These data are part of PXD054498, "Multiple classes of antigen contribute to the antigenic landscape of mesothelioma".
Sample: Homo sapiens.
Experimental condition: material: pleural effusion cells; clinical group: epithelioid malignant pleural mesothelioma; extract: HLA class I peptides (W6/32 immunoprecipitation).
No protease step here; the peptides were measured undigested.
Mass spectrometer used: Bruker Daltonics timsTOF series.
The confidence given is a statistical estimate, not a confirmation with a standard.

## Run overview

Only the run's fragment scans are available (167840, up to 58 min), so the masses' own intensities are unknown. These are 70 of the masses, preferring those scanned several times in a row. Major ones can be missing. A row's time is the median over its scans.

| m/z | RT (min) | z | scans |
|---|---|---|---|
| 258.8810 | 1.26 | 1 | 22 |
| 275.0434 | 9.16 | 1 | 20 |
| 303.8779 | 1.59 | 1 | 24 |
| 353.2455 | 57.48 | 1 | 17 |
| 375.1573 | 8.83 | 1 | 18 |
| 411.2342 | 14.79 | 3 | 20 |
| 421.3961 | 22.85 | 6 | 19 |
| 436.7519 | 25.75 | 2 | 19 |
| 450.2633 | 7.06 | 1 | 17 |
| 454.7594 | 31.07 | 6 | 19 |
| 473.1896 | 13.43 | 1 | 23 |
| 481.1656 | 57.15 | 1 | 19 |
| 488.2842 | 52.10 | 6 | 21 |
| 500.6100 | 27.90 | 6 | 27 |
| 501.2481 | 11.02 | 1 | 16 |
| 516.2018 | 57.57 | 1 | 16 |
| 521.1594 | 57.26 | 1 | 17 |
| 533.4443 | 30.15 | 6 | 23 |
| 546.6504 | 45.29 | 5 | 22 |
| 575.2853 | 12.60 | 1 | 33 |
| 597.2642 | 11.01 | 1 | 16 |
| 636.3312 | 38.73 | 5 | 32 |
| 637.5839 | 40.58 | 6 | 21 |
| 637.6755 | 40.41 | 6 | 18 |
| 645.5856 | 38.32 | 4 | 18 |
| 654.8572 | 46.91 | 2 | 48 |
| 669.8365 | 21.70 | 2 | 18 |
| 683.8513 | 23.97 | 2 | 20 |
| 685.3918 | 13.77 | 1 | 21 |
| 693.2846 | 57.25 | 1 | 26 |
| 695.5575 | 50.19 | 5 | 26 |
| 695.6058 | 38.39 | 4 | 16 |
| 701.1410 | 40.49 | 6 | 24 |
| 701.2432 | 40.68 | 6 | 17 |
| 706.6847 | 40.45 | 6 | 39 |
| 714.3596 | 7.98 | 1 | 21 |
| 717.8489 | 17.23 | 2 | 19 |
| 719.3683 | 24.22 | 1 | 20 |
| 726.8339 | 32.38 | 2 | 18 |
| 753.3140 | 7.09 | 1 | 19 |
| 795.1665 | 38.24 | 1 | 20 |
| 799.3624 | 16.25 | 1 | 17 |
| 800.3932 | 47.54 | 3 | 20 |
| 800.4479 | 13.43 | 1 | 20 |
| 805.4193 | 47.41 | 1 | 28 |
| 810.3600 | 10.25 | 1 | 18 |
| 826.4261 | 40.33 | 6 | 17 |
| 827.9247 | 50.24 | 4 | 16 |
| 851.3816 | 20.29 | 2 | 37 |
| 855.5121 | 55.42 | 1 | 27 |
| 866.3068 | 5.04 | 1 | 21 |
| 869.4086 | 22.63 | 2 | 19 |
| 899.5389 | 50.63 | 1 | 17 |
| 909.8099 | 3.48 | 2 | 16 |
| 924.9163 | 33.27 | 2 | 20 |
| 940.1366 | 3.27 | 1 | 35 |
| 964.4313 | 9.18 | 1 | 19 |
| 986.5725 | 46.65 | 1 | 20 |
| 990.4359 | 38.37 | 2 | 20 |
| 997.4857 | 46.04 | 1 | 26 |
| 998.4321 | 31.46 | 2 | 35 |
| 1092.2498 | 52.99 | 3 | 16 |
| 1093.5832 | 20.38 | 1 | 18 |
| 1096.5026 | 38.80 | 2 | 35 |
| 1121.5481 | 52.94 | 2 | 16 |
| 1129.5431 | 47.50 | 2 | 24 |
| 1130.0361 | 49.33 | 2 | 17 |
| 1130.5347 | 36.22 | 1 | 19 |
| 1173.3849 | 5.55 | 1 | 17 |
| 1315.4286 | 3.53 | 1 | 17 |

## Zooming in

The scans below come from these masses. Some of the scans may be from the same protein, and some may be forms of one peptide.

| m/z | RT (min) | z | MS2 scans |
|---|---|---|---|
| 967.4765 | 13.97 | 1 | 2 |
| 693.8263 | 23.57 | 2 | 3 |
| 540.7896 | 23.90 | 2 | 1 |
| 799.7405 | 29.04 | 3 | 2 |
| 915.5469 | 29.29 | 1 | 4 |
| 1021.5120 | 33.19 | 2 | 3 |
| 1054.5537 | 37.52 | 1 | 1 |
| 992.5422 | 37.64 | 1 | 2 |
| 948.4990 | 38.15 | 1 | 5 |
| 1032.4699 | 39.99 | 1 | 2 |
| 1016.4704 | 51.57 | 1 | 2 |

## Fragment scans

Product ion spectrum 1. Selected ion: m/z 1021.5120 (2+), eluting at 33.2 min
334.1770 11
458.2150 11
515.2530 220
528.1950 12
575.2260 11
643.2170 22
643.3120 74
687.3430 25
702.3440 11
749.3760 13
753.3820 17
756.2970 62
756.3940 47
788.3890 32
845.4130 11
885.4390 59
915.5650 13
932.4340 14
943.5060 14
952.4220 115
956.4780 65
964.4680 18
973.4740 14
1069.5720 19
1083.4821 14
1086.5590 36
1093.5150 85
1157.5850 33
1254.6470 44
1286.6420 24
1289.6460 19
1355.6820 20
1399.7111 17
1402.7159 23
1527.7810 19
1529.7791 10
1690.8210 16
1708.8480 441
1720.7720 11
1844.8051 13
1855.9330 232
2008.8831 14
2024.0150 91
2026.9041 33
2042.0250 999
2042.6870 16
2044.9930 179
What it could be:
1) SVFPQQTGQLAELQPQDR, probability 99%
Fragment matches: 515.2530 y4, 643.3120 y5 +Q, 756.3940 y6 +L, 885.4390 y7 +E, 956.4780 y8 +A, 1069.5720 y9 +L, 1254.6470 y11 +GQ, 1355.6820 y12 +T, 1708.8480 y15 +PQQ, 1855.9330 y16 +F, 334.1770 b3 +SVF, 687.3430 b6 +PQQ, 788.3890 b7 +T, 845.4130 b8 +G, 973.4740 b9 +Q, 1086.5590 b10 +L, 1157.5850 b11 +A, 1286.6420 b12 +E, 1399.7111 b13 +L, 1527.7810 b14 +Q, 1690.8210 y15-H2O, 2042.0250 parent

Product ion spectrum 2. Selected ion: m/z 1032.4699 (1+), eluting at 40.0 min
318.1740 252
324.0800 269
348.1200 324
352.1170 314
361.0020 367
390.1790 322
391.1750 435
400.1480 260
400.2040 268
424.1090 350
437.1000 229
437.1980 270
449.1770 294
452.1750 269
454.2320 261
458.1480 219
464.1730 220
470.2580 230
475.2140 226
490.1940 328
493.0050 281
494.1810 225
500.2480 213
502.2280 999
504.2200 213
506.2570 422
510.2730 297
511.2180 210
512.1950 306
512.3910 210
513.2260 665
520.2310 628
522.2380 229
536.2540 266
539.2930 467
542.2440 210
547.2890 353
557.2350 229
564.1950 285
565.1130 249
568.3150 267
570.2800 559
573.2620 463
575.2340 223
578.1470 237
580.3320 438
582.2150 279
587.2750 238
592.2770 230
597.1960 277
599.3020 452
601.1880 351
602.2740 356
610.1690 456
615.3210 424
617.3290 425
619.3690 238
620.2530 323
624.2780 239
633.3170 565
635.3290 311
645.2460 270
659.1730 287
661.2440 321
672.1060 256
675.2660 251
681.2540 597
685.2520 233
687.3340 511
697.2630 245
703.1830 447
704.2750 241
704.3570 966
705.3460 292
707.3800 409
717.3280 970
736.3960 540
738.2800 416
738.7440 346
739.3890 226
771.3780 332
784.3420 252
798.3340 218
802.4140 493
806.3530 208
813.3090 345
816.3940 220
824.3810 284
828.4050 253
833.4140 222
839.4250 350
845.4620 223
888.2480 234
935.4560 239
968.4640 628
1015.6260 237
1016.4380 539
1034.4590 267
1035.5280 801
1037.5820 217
What it could be:
1) SEVFGIAM[Oxidation]Y, probability 99%
Fragment matches: 400.1480 y3 +AM[Oxidation]Y, 513.2260 y4 +I, 570.2800 y5 +G, 717.3280 y6 +F, 816.3940 y7 +V, 520.2310 b5, 633.3170 b6 +I, 704.3570 b7 +A, 506.2570 y5-CH4SO, 502.2280 b5-H2O, 615.3210 b6-H2O, 833.4140 b8-H2O, 968.4640 parent-CH4SO

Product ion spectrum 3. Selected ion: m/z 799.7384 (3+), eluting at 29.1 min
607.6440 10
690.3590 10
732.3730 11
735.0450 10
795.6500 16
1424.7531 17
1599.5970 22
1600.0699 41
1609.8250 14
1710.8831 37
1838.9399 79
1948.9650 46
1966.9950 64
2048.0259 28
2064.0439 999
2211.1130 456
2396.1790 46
Compared with scan 1, this peptide measures about 355.18 Da heavier. Shifted by that mass: that scan's y9 to 1424.7531 (y13 here), y11 to 1609.8250 (y15 here), y12 to 1710.8831 (y16 here), y15 to 2064.0439 (y19 here), y16 to 2211.1130 (y20 here).
What it could be:
1) SVFPQQTGQLAELQPQDRAGAR, probability 90%
Fragment matches: 1424.7531 y13, 1609.8250 y15 +GQ, 1710.8831 y16 +T, 1838.9399 y17 +Q, 1966.9950 y18 +Q, 2064.0439 y19 +P, 2211.1130 y20 +F, 1948.9650 y18-H2O

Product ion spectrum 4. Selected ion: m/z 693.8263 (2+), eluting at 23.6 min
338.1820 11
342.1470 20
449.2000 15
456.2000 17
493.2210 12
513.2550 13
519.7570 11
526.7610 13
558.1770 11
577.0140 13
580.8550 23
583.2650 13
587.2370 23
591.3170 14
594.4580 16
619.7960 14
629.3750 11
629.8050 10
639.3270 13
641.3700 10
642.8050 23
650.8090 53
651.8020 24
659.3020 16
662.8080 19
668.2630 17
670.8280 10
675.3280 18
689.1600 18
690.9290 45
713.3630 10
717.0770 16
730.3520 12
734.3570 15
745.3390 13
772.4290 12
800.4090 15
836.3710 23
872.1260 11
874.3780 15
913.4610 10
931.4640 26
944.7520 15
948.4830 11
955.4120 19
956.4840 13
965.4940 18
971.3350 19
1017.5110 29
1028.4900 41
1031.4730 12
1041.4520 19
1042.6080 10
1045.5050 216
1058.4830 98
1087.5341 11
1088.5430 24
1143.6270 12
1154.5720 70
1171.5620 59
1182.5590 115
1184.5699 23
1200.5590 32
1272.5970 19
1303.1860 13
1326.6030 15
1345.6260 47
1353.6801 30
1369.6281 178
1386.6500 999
What it could be:
1) NTISERVMNHW, probability 99%
Fragment matches: 342.1470 y2 +HW, 456.2000 y3 +N, 587.2370 y4 +M, 1058.4830 y8, 1171.5620 y9 +I, 1272.5970 y10 +T, 800.4090 b7, 931.4640 b8 +M, 1045.5050 b9 +N, 1182.5590 b10 +H, 1041.4520 y8-NH3, 913.4610 b8-H2O, 1028.4900 b9-NH3, 583.2650 b10-NH3++, 772.4290 a7, 1017.5110 a9, 1154.5720 a10, 1386.6500 parent

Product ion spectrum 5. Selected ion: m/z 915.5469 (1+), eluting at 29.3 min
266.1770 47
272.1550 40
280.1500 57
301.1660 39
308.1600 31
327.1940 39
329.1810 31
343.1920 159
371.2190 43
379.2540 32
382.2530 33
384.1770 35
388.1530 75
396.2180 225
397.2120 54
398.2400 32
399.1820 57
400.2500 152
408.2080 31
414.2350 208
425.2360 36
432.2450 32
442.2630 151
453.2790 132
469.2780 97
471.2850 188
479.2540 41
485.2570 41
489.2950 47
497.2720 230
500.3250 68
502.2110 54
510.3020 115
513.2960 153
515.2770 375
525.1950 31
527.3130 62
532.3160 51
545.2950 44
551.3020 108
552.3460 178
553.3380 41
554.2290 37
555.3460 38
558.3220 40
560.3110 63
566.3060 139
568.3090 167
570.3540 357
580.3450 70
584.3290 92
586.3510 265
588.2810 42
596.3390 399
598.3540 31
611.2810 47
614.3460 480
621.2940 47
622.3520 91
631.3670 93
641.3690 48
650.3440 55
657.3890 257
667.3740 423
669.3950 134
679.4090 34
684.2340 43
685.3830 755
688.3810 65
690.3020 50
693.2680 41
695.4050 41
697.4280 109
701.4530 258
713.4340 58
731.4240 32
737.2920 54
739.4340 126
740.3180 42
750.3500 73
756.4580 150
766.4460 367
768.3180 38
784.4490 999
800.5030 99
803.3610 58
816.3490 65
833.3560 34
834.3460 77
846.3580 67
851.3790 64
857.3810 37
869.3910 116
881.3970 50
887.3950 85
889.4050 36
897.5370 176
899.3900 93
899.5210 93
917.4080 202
What it could be:
1) DVKATVAVL, probability 99%
Fragment matches: 701.4530 y7, 800.5030 y8 +V, 343.1920 b3 +DVK, 414.2350 b4 +A, 515.2770 b5 +T, 614.3460 b6 +V, 685.3830 b7 +A, 784.4490 b8 +V, 555.3460 y6-H2O, 396.2180 b4-H2O, 397.2120 b4-NH3, 497.2720 b5-H2O, 596.3390 b6-H2O, 667.3740 b7-H2O, 766.4460 b8-H2O, 586.3510 a6, 657.3890 a7, 756.4580 a8, 897.5370 parent-H2O, 272.1550 internal ATV, 400.2500 internal VKAT

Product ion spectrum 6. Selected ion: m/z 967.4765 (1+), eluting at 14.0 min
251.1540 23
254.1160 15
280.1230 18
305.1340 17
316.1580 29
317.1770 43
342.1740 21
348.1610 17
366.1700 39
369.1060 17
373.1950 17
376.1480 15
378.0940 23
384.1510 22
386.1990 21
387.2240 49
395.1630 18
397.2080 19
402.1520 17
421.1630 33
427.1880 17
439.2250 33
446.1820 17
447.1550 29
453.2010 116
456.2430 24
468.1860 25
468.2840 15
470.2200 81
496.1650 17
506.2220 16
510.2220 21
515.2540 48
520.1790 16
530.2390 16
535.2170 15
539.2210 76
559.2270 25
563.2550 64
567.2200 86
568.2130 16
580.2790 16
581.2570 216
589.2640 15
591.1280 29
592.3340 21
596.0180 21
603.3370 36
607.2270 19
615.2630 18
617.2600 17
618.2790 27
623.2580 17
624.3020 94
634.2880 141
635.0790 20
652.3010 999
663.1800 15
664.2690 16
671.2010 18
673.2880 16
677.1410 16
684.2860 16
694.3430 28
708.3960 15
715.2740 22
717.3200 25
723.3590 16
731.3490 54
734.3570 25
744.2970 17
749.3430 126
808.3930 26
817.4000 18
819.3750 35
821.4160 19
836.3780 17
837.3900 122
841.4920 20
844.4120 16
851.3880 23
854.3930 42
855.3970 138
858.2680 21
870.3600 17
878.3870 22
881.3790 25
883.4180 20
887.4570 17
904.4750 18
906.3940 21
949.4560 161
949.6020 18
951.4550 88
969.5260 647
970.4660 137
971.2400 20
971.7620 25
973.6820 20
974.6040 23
What it could be:
1) IHDSQAPSL, probability 99%
Fragment matches: 387.2240 y4, 717.3200 y7 +DSQ, 854.3930 y8 +H, 251.1540 b2 +IH, 366.1700 b3 +D, 453.2010 b4 +S, 581.2570 b5 +Q, 652.3010 b6 +A, 749.3430 b7 +P, 836.3780 b8 +S, 563.2550 b5-H2O, 634.2880 b6-H2O, 731.3490 b7-H2O, 819.3750 b8-NH3, 624.3020 a6, 808.3930 a8, 949.4560 parent-H2O, 402.1520 internal DSQA

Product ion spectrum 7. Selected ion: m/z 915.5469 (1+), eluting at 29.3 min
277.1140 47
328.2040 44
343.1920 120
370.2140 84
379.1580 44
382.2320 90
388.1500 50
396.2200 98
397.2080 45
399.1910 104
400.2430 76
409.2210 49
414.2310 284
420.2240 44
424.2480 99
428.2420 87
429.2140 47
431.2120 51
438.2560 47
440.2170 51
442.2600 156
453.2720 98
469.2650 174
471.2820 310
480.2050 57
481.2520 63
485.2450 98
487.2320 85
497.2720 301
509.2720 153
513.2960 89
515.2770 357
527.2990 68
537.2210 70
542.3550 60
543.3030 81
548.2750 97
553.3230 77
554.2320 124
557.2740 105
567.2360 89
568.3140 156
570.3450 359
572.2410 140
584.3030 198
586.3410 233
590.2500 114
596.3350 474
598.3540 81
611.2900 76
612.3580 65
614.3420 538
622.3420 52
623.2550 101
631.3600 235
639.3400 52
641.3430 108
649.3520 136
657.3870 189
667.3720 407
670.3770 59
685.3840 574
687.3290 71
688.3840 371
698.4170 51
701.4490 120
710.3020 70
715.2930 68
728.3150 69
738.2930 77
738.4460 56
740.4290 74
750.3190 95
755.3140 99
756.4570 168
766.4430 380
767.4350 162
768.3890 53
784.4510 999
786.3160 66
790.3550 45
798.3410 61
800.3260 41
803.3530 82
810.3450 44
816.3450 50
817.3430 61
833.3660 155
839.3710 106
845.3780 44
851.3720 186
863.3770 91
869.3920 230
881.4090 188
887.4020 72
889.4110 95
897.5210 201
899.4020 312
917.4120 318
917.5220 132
Same precursor as scan 5 and at about the same time. The peaks in common include scan 5's b3, b4, b5, b6, b7, b8 and y7.
What it could be:
1) DVKATVAVL, probability 99%
Fragment matches: 701.4490 y7, 343.1920 b3 +DVK, 414.2310 b4 +A, 515.2770 b5 +T, 614.3420 b6 +V, 685.3840 b7 +A, 784.4510 b8 +V, 396.2200 b4-H2O, 397.2080 b4-NH3, 497.2720 b5-H2O, 596.3350 b6-H2O, 667.3720 b7-H2O, 766.4430 b8-H2O, 767.4350 b8-NH3, 657.3870 a7, 756.4570 a8, 897.5210 parent-H2O

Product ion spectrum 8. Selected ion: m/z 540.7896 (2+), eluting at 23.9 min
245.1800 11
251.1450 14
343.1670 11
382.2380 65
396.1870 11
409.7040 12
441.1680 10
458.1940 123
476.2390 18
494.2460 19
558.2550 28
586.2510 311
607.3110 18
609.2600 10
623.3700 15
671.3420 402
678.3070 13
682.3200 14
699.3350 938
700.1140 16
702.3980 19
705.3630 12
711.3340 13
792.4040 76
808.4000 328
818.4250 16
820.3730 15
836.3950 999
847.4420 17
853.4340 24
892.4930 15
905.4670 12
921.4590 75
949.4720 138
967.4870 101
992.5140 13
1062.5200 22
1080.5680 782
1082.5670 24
What it could be:
1) ARDDQIHIL, probability 99%
Fragment matches: 245.1800 y2 +IL, 382.2380 y3 +H, 623.3700 y5 +QI, 853.4340 y7 +DD, 343.1670 b3 +ARD, 458.1940 b4 +D, 586.2510 b5 +Q, 699.3350 b6 +I, 836.3950 b7 +H, 949.4720 b8 +I, 992.5140 y8-NH3, 441.1680 b4-NH3, 682.3200 b6-NH3, 558.2550 a5, 671.3420 a6, 808.4000 a7, 1080.5680 parent, 251.1450 internal IH

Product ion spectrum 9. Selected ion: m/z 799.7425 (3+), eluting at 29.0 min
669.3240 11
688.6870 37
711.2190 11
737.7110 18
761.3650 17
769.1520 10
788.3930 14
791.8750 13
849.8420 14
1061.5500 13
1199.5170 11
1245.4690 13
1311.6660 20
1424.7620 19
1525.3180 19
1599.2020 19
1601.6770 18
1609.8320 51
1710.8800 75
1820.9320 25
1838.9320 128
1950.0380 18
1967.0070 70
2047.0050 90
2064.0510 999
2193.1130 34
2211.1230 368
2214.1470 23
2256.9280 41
Same precursor as scan 3 and at about the same time. The peaks in common include that scan's y13, y15, y16, y17, y18, y19 and y20.
What it could be:
1) SVFPQQTGQLAELQPQDRAGAR, probability 90%
Fragment matches: 1311.6660 y12, 1424.7620 y13 +L, 1609.8320 y15 +GQ, 1710.8800 y16 +T, 1838.9320 y17 +Q, 1967.0070 y18 +Q, 2064.0510 y19 +P, 688.6870 y19+++, 2211.1230 y20 +F, 737.7110 y20+++, 788.3930 b7, 1820.9320 y17-H2O, 2047.0050 y19-NH3, 2193.1130 y20-H2O, 669.3240 b6-H2O

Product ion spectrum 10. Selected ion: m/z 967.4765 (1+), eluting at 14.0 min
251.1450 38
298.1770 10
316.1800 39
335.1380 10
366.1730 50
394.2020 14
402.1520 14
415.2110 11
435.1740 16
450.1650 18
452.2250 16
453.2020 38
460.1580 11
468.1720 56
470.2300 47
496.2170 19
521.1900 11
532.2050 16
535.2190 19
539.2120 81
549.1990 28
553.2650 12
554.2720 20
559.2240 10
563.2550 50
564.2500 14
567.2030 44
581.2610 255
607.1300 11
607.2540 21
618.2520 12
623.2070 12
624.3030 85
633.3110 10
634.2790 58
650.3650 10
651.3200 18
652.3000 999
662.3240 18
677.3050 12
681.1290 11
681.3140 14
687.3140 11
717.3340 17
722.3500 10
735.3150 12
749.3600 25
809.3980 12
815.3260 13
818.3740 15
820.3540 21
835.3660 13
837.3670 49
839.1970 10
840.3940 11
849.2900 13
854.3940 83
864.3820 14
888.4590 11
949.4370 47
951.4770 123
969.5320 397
Same precursor as scan 6 and at about the same time. Shared peaks include that scan's b3, b4, b5, b6, b7, y7 and y8.
What it could be:
1) IHDSQAPSL, probability 99%
Fragment matches: 316.1800 y3 +PSL, 717.3340 y7, 854.3940 y8 +H, 251.1450 b2 +IH, 366.1730 b3 +D, 453.2020 b4 +S, 581.2610 b5 +Q, 652.3000 b6 +A, 749.3600 b7 +P, 298.1770 y3-H2O, 837.3670 y8-NH3, 563.2550 b5-H2O, 564.2500 b5-NH3, 634.2790 b6-H2O, 818.3740 b8-H2O, 553.2650 a5, 624.3030 a6, 402.1520 internal DSQA, 468.1720 internal HDSQ

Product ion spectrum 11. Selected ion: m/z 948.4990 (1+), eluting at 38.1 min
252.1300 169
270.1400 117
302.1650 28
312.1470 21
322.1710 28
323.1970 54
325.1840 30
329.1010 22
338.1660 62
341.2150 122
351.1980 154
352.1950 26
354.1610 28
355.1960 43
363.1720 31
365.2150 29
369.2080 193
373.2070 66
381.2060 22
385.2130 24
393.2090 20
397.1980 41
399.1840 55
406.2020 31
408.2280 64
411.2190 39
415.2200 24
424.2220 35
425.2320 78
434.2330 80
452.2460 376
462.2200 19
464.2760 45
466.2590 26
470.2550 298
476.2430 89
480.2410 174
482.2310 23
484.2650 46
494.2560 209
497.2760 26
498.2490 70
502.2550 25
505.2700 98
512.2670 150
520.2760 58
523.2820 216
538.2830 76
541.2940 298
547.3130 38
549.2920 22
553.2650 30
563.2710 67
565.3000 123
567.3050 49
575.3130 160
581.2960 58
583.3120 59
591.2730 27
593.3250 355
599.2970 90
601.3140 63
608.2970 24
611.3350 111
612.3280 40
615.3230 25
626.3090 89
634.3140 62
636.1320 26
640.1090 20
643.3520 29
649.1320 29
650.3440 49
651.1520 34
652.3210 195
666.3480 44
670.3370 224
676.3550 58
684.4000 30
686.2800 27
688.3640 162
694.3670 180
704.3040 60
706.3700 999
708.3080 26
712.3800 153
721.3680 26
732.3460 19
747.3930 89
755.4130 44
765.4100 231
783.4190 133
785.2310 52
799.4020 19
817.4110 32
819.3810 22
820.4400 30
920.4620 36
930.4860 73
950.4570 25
What it could be:
1) EIPATVTAF, probability 99%
Fragment matches: 338.1660 y3 +TAF, 538.2830 y5 +TV, 706.3700 y7 +PA, 411.2190 b4, 512.2670 b5 +T, 611.3350 b6 +V, 712.3800 b7 +T, 783.4190 b8 +A, 520.2760 y5-H2O, 688.3640 y7-H2O, 393.2090 b4-H2O, 494.2560 b5-H2O, 593.3250 b6-H2O, 694.3670 b7-H2O, 765.4100 b8-H2O, 484.2650 a5, 755.4130 a8, 930.4860 parent-H2O, 252.1300 internal PAT-H2O, 270.1400 internal PAT, 302.1650 internal TVT, 369.2080 internal PATV, 373.2070 internal ATVT, 470.2550 internal PATVT, 541.2940 internal PATVTA, 612.3280 b6 isotope

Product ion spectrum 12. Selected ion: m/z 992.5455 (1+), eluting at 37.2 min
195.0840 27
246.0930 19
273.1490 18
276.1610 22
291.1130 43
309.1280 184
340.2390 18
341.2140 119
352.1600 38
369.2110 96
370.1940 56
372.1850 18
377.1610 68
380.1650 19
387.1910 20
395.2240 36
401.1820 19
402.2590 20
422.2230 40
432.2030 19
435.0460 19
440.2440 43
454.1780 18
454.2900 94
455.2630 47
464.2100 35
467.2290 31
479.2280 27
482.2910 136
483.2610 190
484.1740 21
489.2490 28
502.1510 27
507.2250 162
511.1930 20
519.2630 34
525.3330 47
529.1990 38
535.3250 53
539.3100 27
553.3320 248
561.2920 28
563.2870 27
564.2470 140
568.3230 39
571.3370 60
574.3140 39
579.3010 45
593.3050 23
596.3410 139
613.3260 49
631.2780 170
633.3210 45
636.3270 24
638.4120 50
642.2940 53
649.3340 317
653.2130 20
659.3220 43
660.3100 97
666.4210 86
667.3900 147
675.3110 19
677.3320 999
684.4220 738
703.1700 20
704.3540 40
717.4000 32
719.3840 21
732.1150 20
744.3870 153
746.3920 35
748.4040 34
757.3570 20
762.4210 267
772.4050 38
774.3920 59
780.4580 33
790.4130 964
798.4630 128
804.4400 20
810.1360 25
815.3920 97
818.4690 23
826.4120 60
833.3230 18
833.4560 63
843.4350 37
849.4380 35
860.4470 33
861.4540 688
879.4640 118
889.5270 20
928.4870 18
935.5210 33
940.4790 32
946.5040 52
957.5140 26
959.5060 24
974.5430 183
What it could be:
1) GHNPTGLLAL, probability 99%
Fragment matches: 684.4220 y7, 798.4630 y8 +N, 935.5210 y9 +H, 195.0840 b2 +GH, 309.1280 b3 +N, 507.2250 b5 +PT, 564.2470 b6 +G, 677.3320 b7 +L, 790.4130 b8 +L, 861.4540 b9 +A, 780.4580 y8-H2O, 659.3220 b7-H2O, 660.3100 b7-NH3, 772.4050 b8-H2O, 843.4350 b9-H2O, 479.2280 a5, 649.3340 a7, 762.4210 a8, 833.4560 a9, 369.2110 internal PTGL, 482.2910 internal PTGLL, 553.3320 internal PTGLLA

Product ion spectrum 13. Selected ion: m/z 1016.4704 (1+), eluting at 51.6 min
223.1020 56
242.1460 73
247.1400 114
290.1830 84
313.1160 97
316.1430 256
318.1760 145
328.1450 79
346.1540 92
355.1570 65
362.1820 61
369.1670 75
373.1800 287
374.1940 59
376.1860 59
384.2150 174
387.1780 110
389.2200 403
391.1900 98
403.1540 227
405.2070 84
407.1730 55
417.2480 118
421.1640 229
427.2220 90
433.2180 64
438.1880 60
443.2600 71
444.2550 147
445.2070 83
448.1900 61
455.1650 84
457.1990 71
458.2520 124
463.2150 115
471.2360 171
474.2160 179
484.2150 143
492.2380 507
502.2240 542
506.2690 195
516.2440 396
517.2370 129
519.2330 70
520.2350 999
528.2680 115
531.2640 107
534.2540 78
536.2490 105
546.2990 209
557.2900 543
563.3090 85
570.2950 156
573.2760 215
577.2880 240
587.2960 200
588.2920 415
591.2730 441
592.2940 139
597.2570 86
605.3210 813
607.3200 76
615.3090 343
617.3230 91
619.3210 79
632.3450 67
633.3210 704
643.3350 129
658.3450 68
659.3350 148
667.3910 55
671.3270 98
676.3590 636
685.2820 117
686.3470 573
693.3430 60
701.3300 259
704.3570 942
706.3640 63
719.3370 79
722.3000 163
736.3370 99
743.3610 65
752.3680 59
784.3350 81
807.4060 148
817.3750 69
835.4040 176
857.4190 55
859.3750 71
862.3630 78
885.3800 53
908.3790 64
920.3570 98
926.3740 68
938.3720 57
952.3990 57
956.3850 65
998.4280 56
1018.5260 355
Against scan 2, the neutral mass is about 16.00 Da lighter. The peaks in common include scan 2's b5, b6 and b7. Moved by the same mass: that scan's y6 to 701.3300.
What it could be:
1) SEVFGIAMY, probability 99%
Fragment matches: 313.1160 y2 +MY, 701.3300 y6, 316.1430 b3 +SEV, 463.2150 b4 +F, 520.2350 b5 +G, 633.3210 b6 +I, 704.3570 b7 +A, 835.4040 b8 +M, 445.2070 b4-H2O, 502.2240 b5-H2O, 615.3090 b6-H2O, 686.3470 b7-H2O, 817.3750 b8-H2O, 492.2380 a5, 605.3210 a6, 676.3590 a7, 807.4060 a8, 242.1460 internal GIA, 318.1760 internal FGI, 376.1860 internal EVF, 389.2200 internal FGIA, 417.2480 internal VFGI

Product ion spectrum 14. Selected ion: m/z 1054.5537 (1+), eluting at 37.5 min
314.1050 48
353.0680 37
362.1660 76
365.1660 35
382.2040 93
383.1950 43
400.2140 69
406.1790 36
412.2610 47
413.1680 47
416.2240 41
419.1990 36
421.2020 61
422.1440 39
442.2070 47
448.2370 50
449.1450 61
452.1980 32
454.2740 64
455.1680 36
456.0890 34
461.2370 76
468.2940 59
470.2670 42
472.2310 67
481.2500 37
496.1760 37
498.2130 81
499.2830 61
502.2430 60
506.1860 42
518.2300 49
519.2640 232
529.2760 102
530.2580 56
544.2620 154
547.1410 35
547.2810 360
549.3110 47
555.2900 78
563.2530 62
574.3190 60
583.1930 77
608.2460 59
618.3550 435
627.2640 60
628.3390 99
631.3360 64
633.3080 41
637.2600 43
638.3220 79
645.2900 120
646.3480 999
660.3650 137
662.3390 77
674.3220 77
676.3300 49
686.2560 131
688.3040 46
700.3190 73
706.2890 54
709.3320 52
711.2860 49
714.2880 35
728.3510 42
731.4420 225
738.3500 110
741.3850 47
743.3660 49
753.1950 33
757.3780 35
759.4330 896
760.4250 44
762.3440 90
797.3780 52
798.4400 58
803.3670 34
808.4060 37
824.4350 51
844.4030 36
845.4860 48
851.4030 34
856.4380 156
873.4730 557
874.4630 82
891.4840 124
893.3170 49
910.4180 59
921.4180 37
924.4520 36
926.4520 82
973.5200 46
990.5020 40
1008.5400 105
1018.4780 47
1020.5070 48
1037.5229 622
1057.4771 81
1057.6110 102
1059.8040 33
What it could be:
1) KGVDFVLNY, probability 95%
Fragment matches: 926.4520 y8, 400.2140 b4, 547.2810 b5 +F, 646.3480 b6 +V, 759.4330 b7 +L, 873.4730 b8 +N, 382.2040 b4-H2O, 529.2760 b5-H2O, 530.2580 b5-NH3, 628.3390 b6-H2O, 618.3550 a6, 731.4420 a7, 845.4860 a8, 1037.5229 parent-NH3, 362.1660 internal VDF, 461.2370 internal VDFV, 760.4250 b7 isotope, 874.4630 b8 isotope

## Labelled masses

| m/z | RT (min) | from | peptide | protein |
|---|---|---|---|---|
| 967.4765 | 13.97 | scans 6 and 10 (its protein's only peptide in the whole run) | IHDSQAPSL | TPCN1 (rests on one peptide) |
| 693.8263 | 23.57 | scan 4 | NTISERVMNHW | ALOX5 |
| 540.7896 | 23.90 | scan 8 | ARDDQIHIL | ALOX5 |
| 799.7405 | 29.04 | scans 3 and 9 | SVFPQQTGQLAELQPQDRAGAR | HAMP |
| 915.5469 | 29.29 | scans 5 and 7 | DVKATVAVL | COMMD4 |
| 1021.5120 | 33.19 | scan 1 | SVFPQQTGQLAELQPQDR | HAMP |
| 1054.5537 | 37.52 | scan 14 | KGVDFVLNY | ALOX5 |
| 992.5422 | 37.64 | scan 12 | GHNPTGLLAL | ADD3 |
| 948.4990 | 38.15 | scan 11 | EIPATVTAF | ADD3 (or a close relative) |
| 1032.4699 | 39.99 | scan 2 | SEVFGIAM[Oxidation]Y | ALOX5 |
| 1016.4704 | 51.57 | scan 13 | SEVFGIAMY | ALOX5 |

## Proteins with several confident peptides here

- Scans 1, 3 and 9: 2 peptides of Hepcidin (HAMP, P81172). These scans cover residues 25-46 of its 84 residues.
- Scans 2, 4, 8, 13 and 14: 4 peptides of Polyunsaturated fatty acid 5-lipoxygenase (ALOX5, P09917). These scans cover residues 120-128, 174-182, 217-227 and 376-384 of its 674 residues.
- Scans 11 and 12: 2 peptides of Gamma-adducin (ADD3, Q9UEY8). These scans cover residues 82-91 and 405-413 of its 706 residues. 1 of the peptides could also come from a close relative.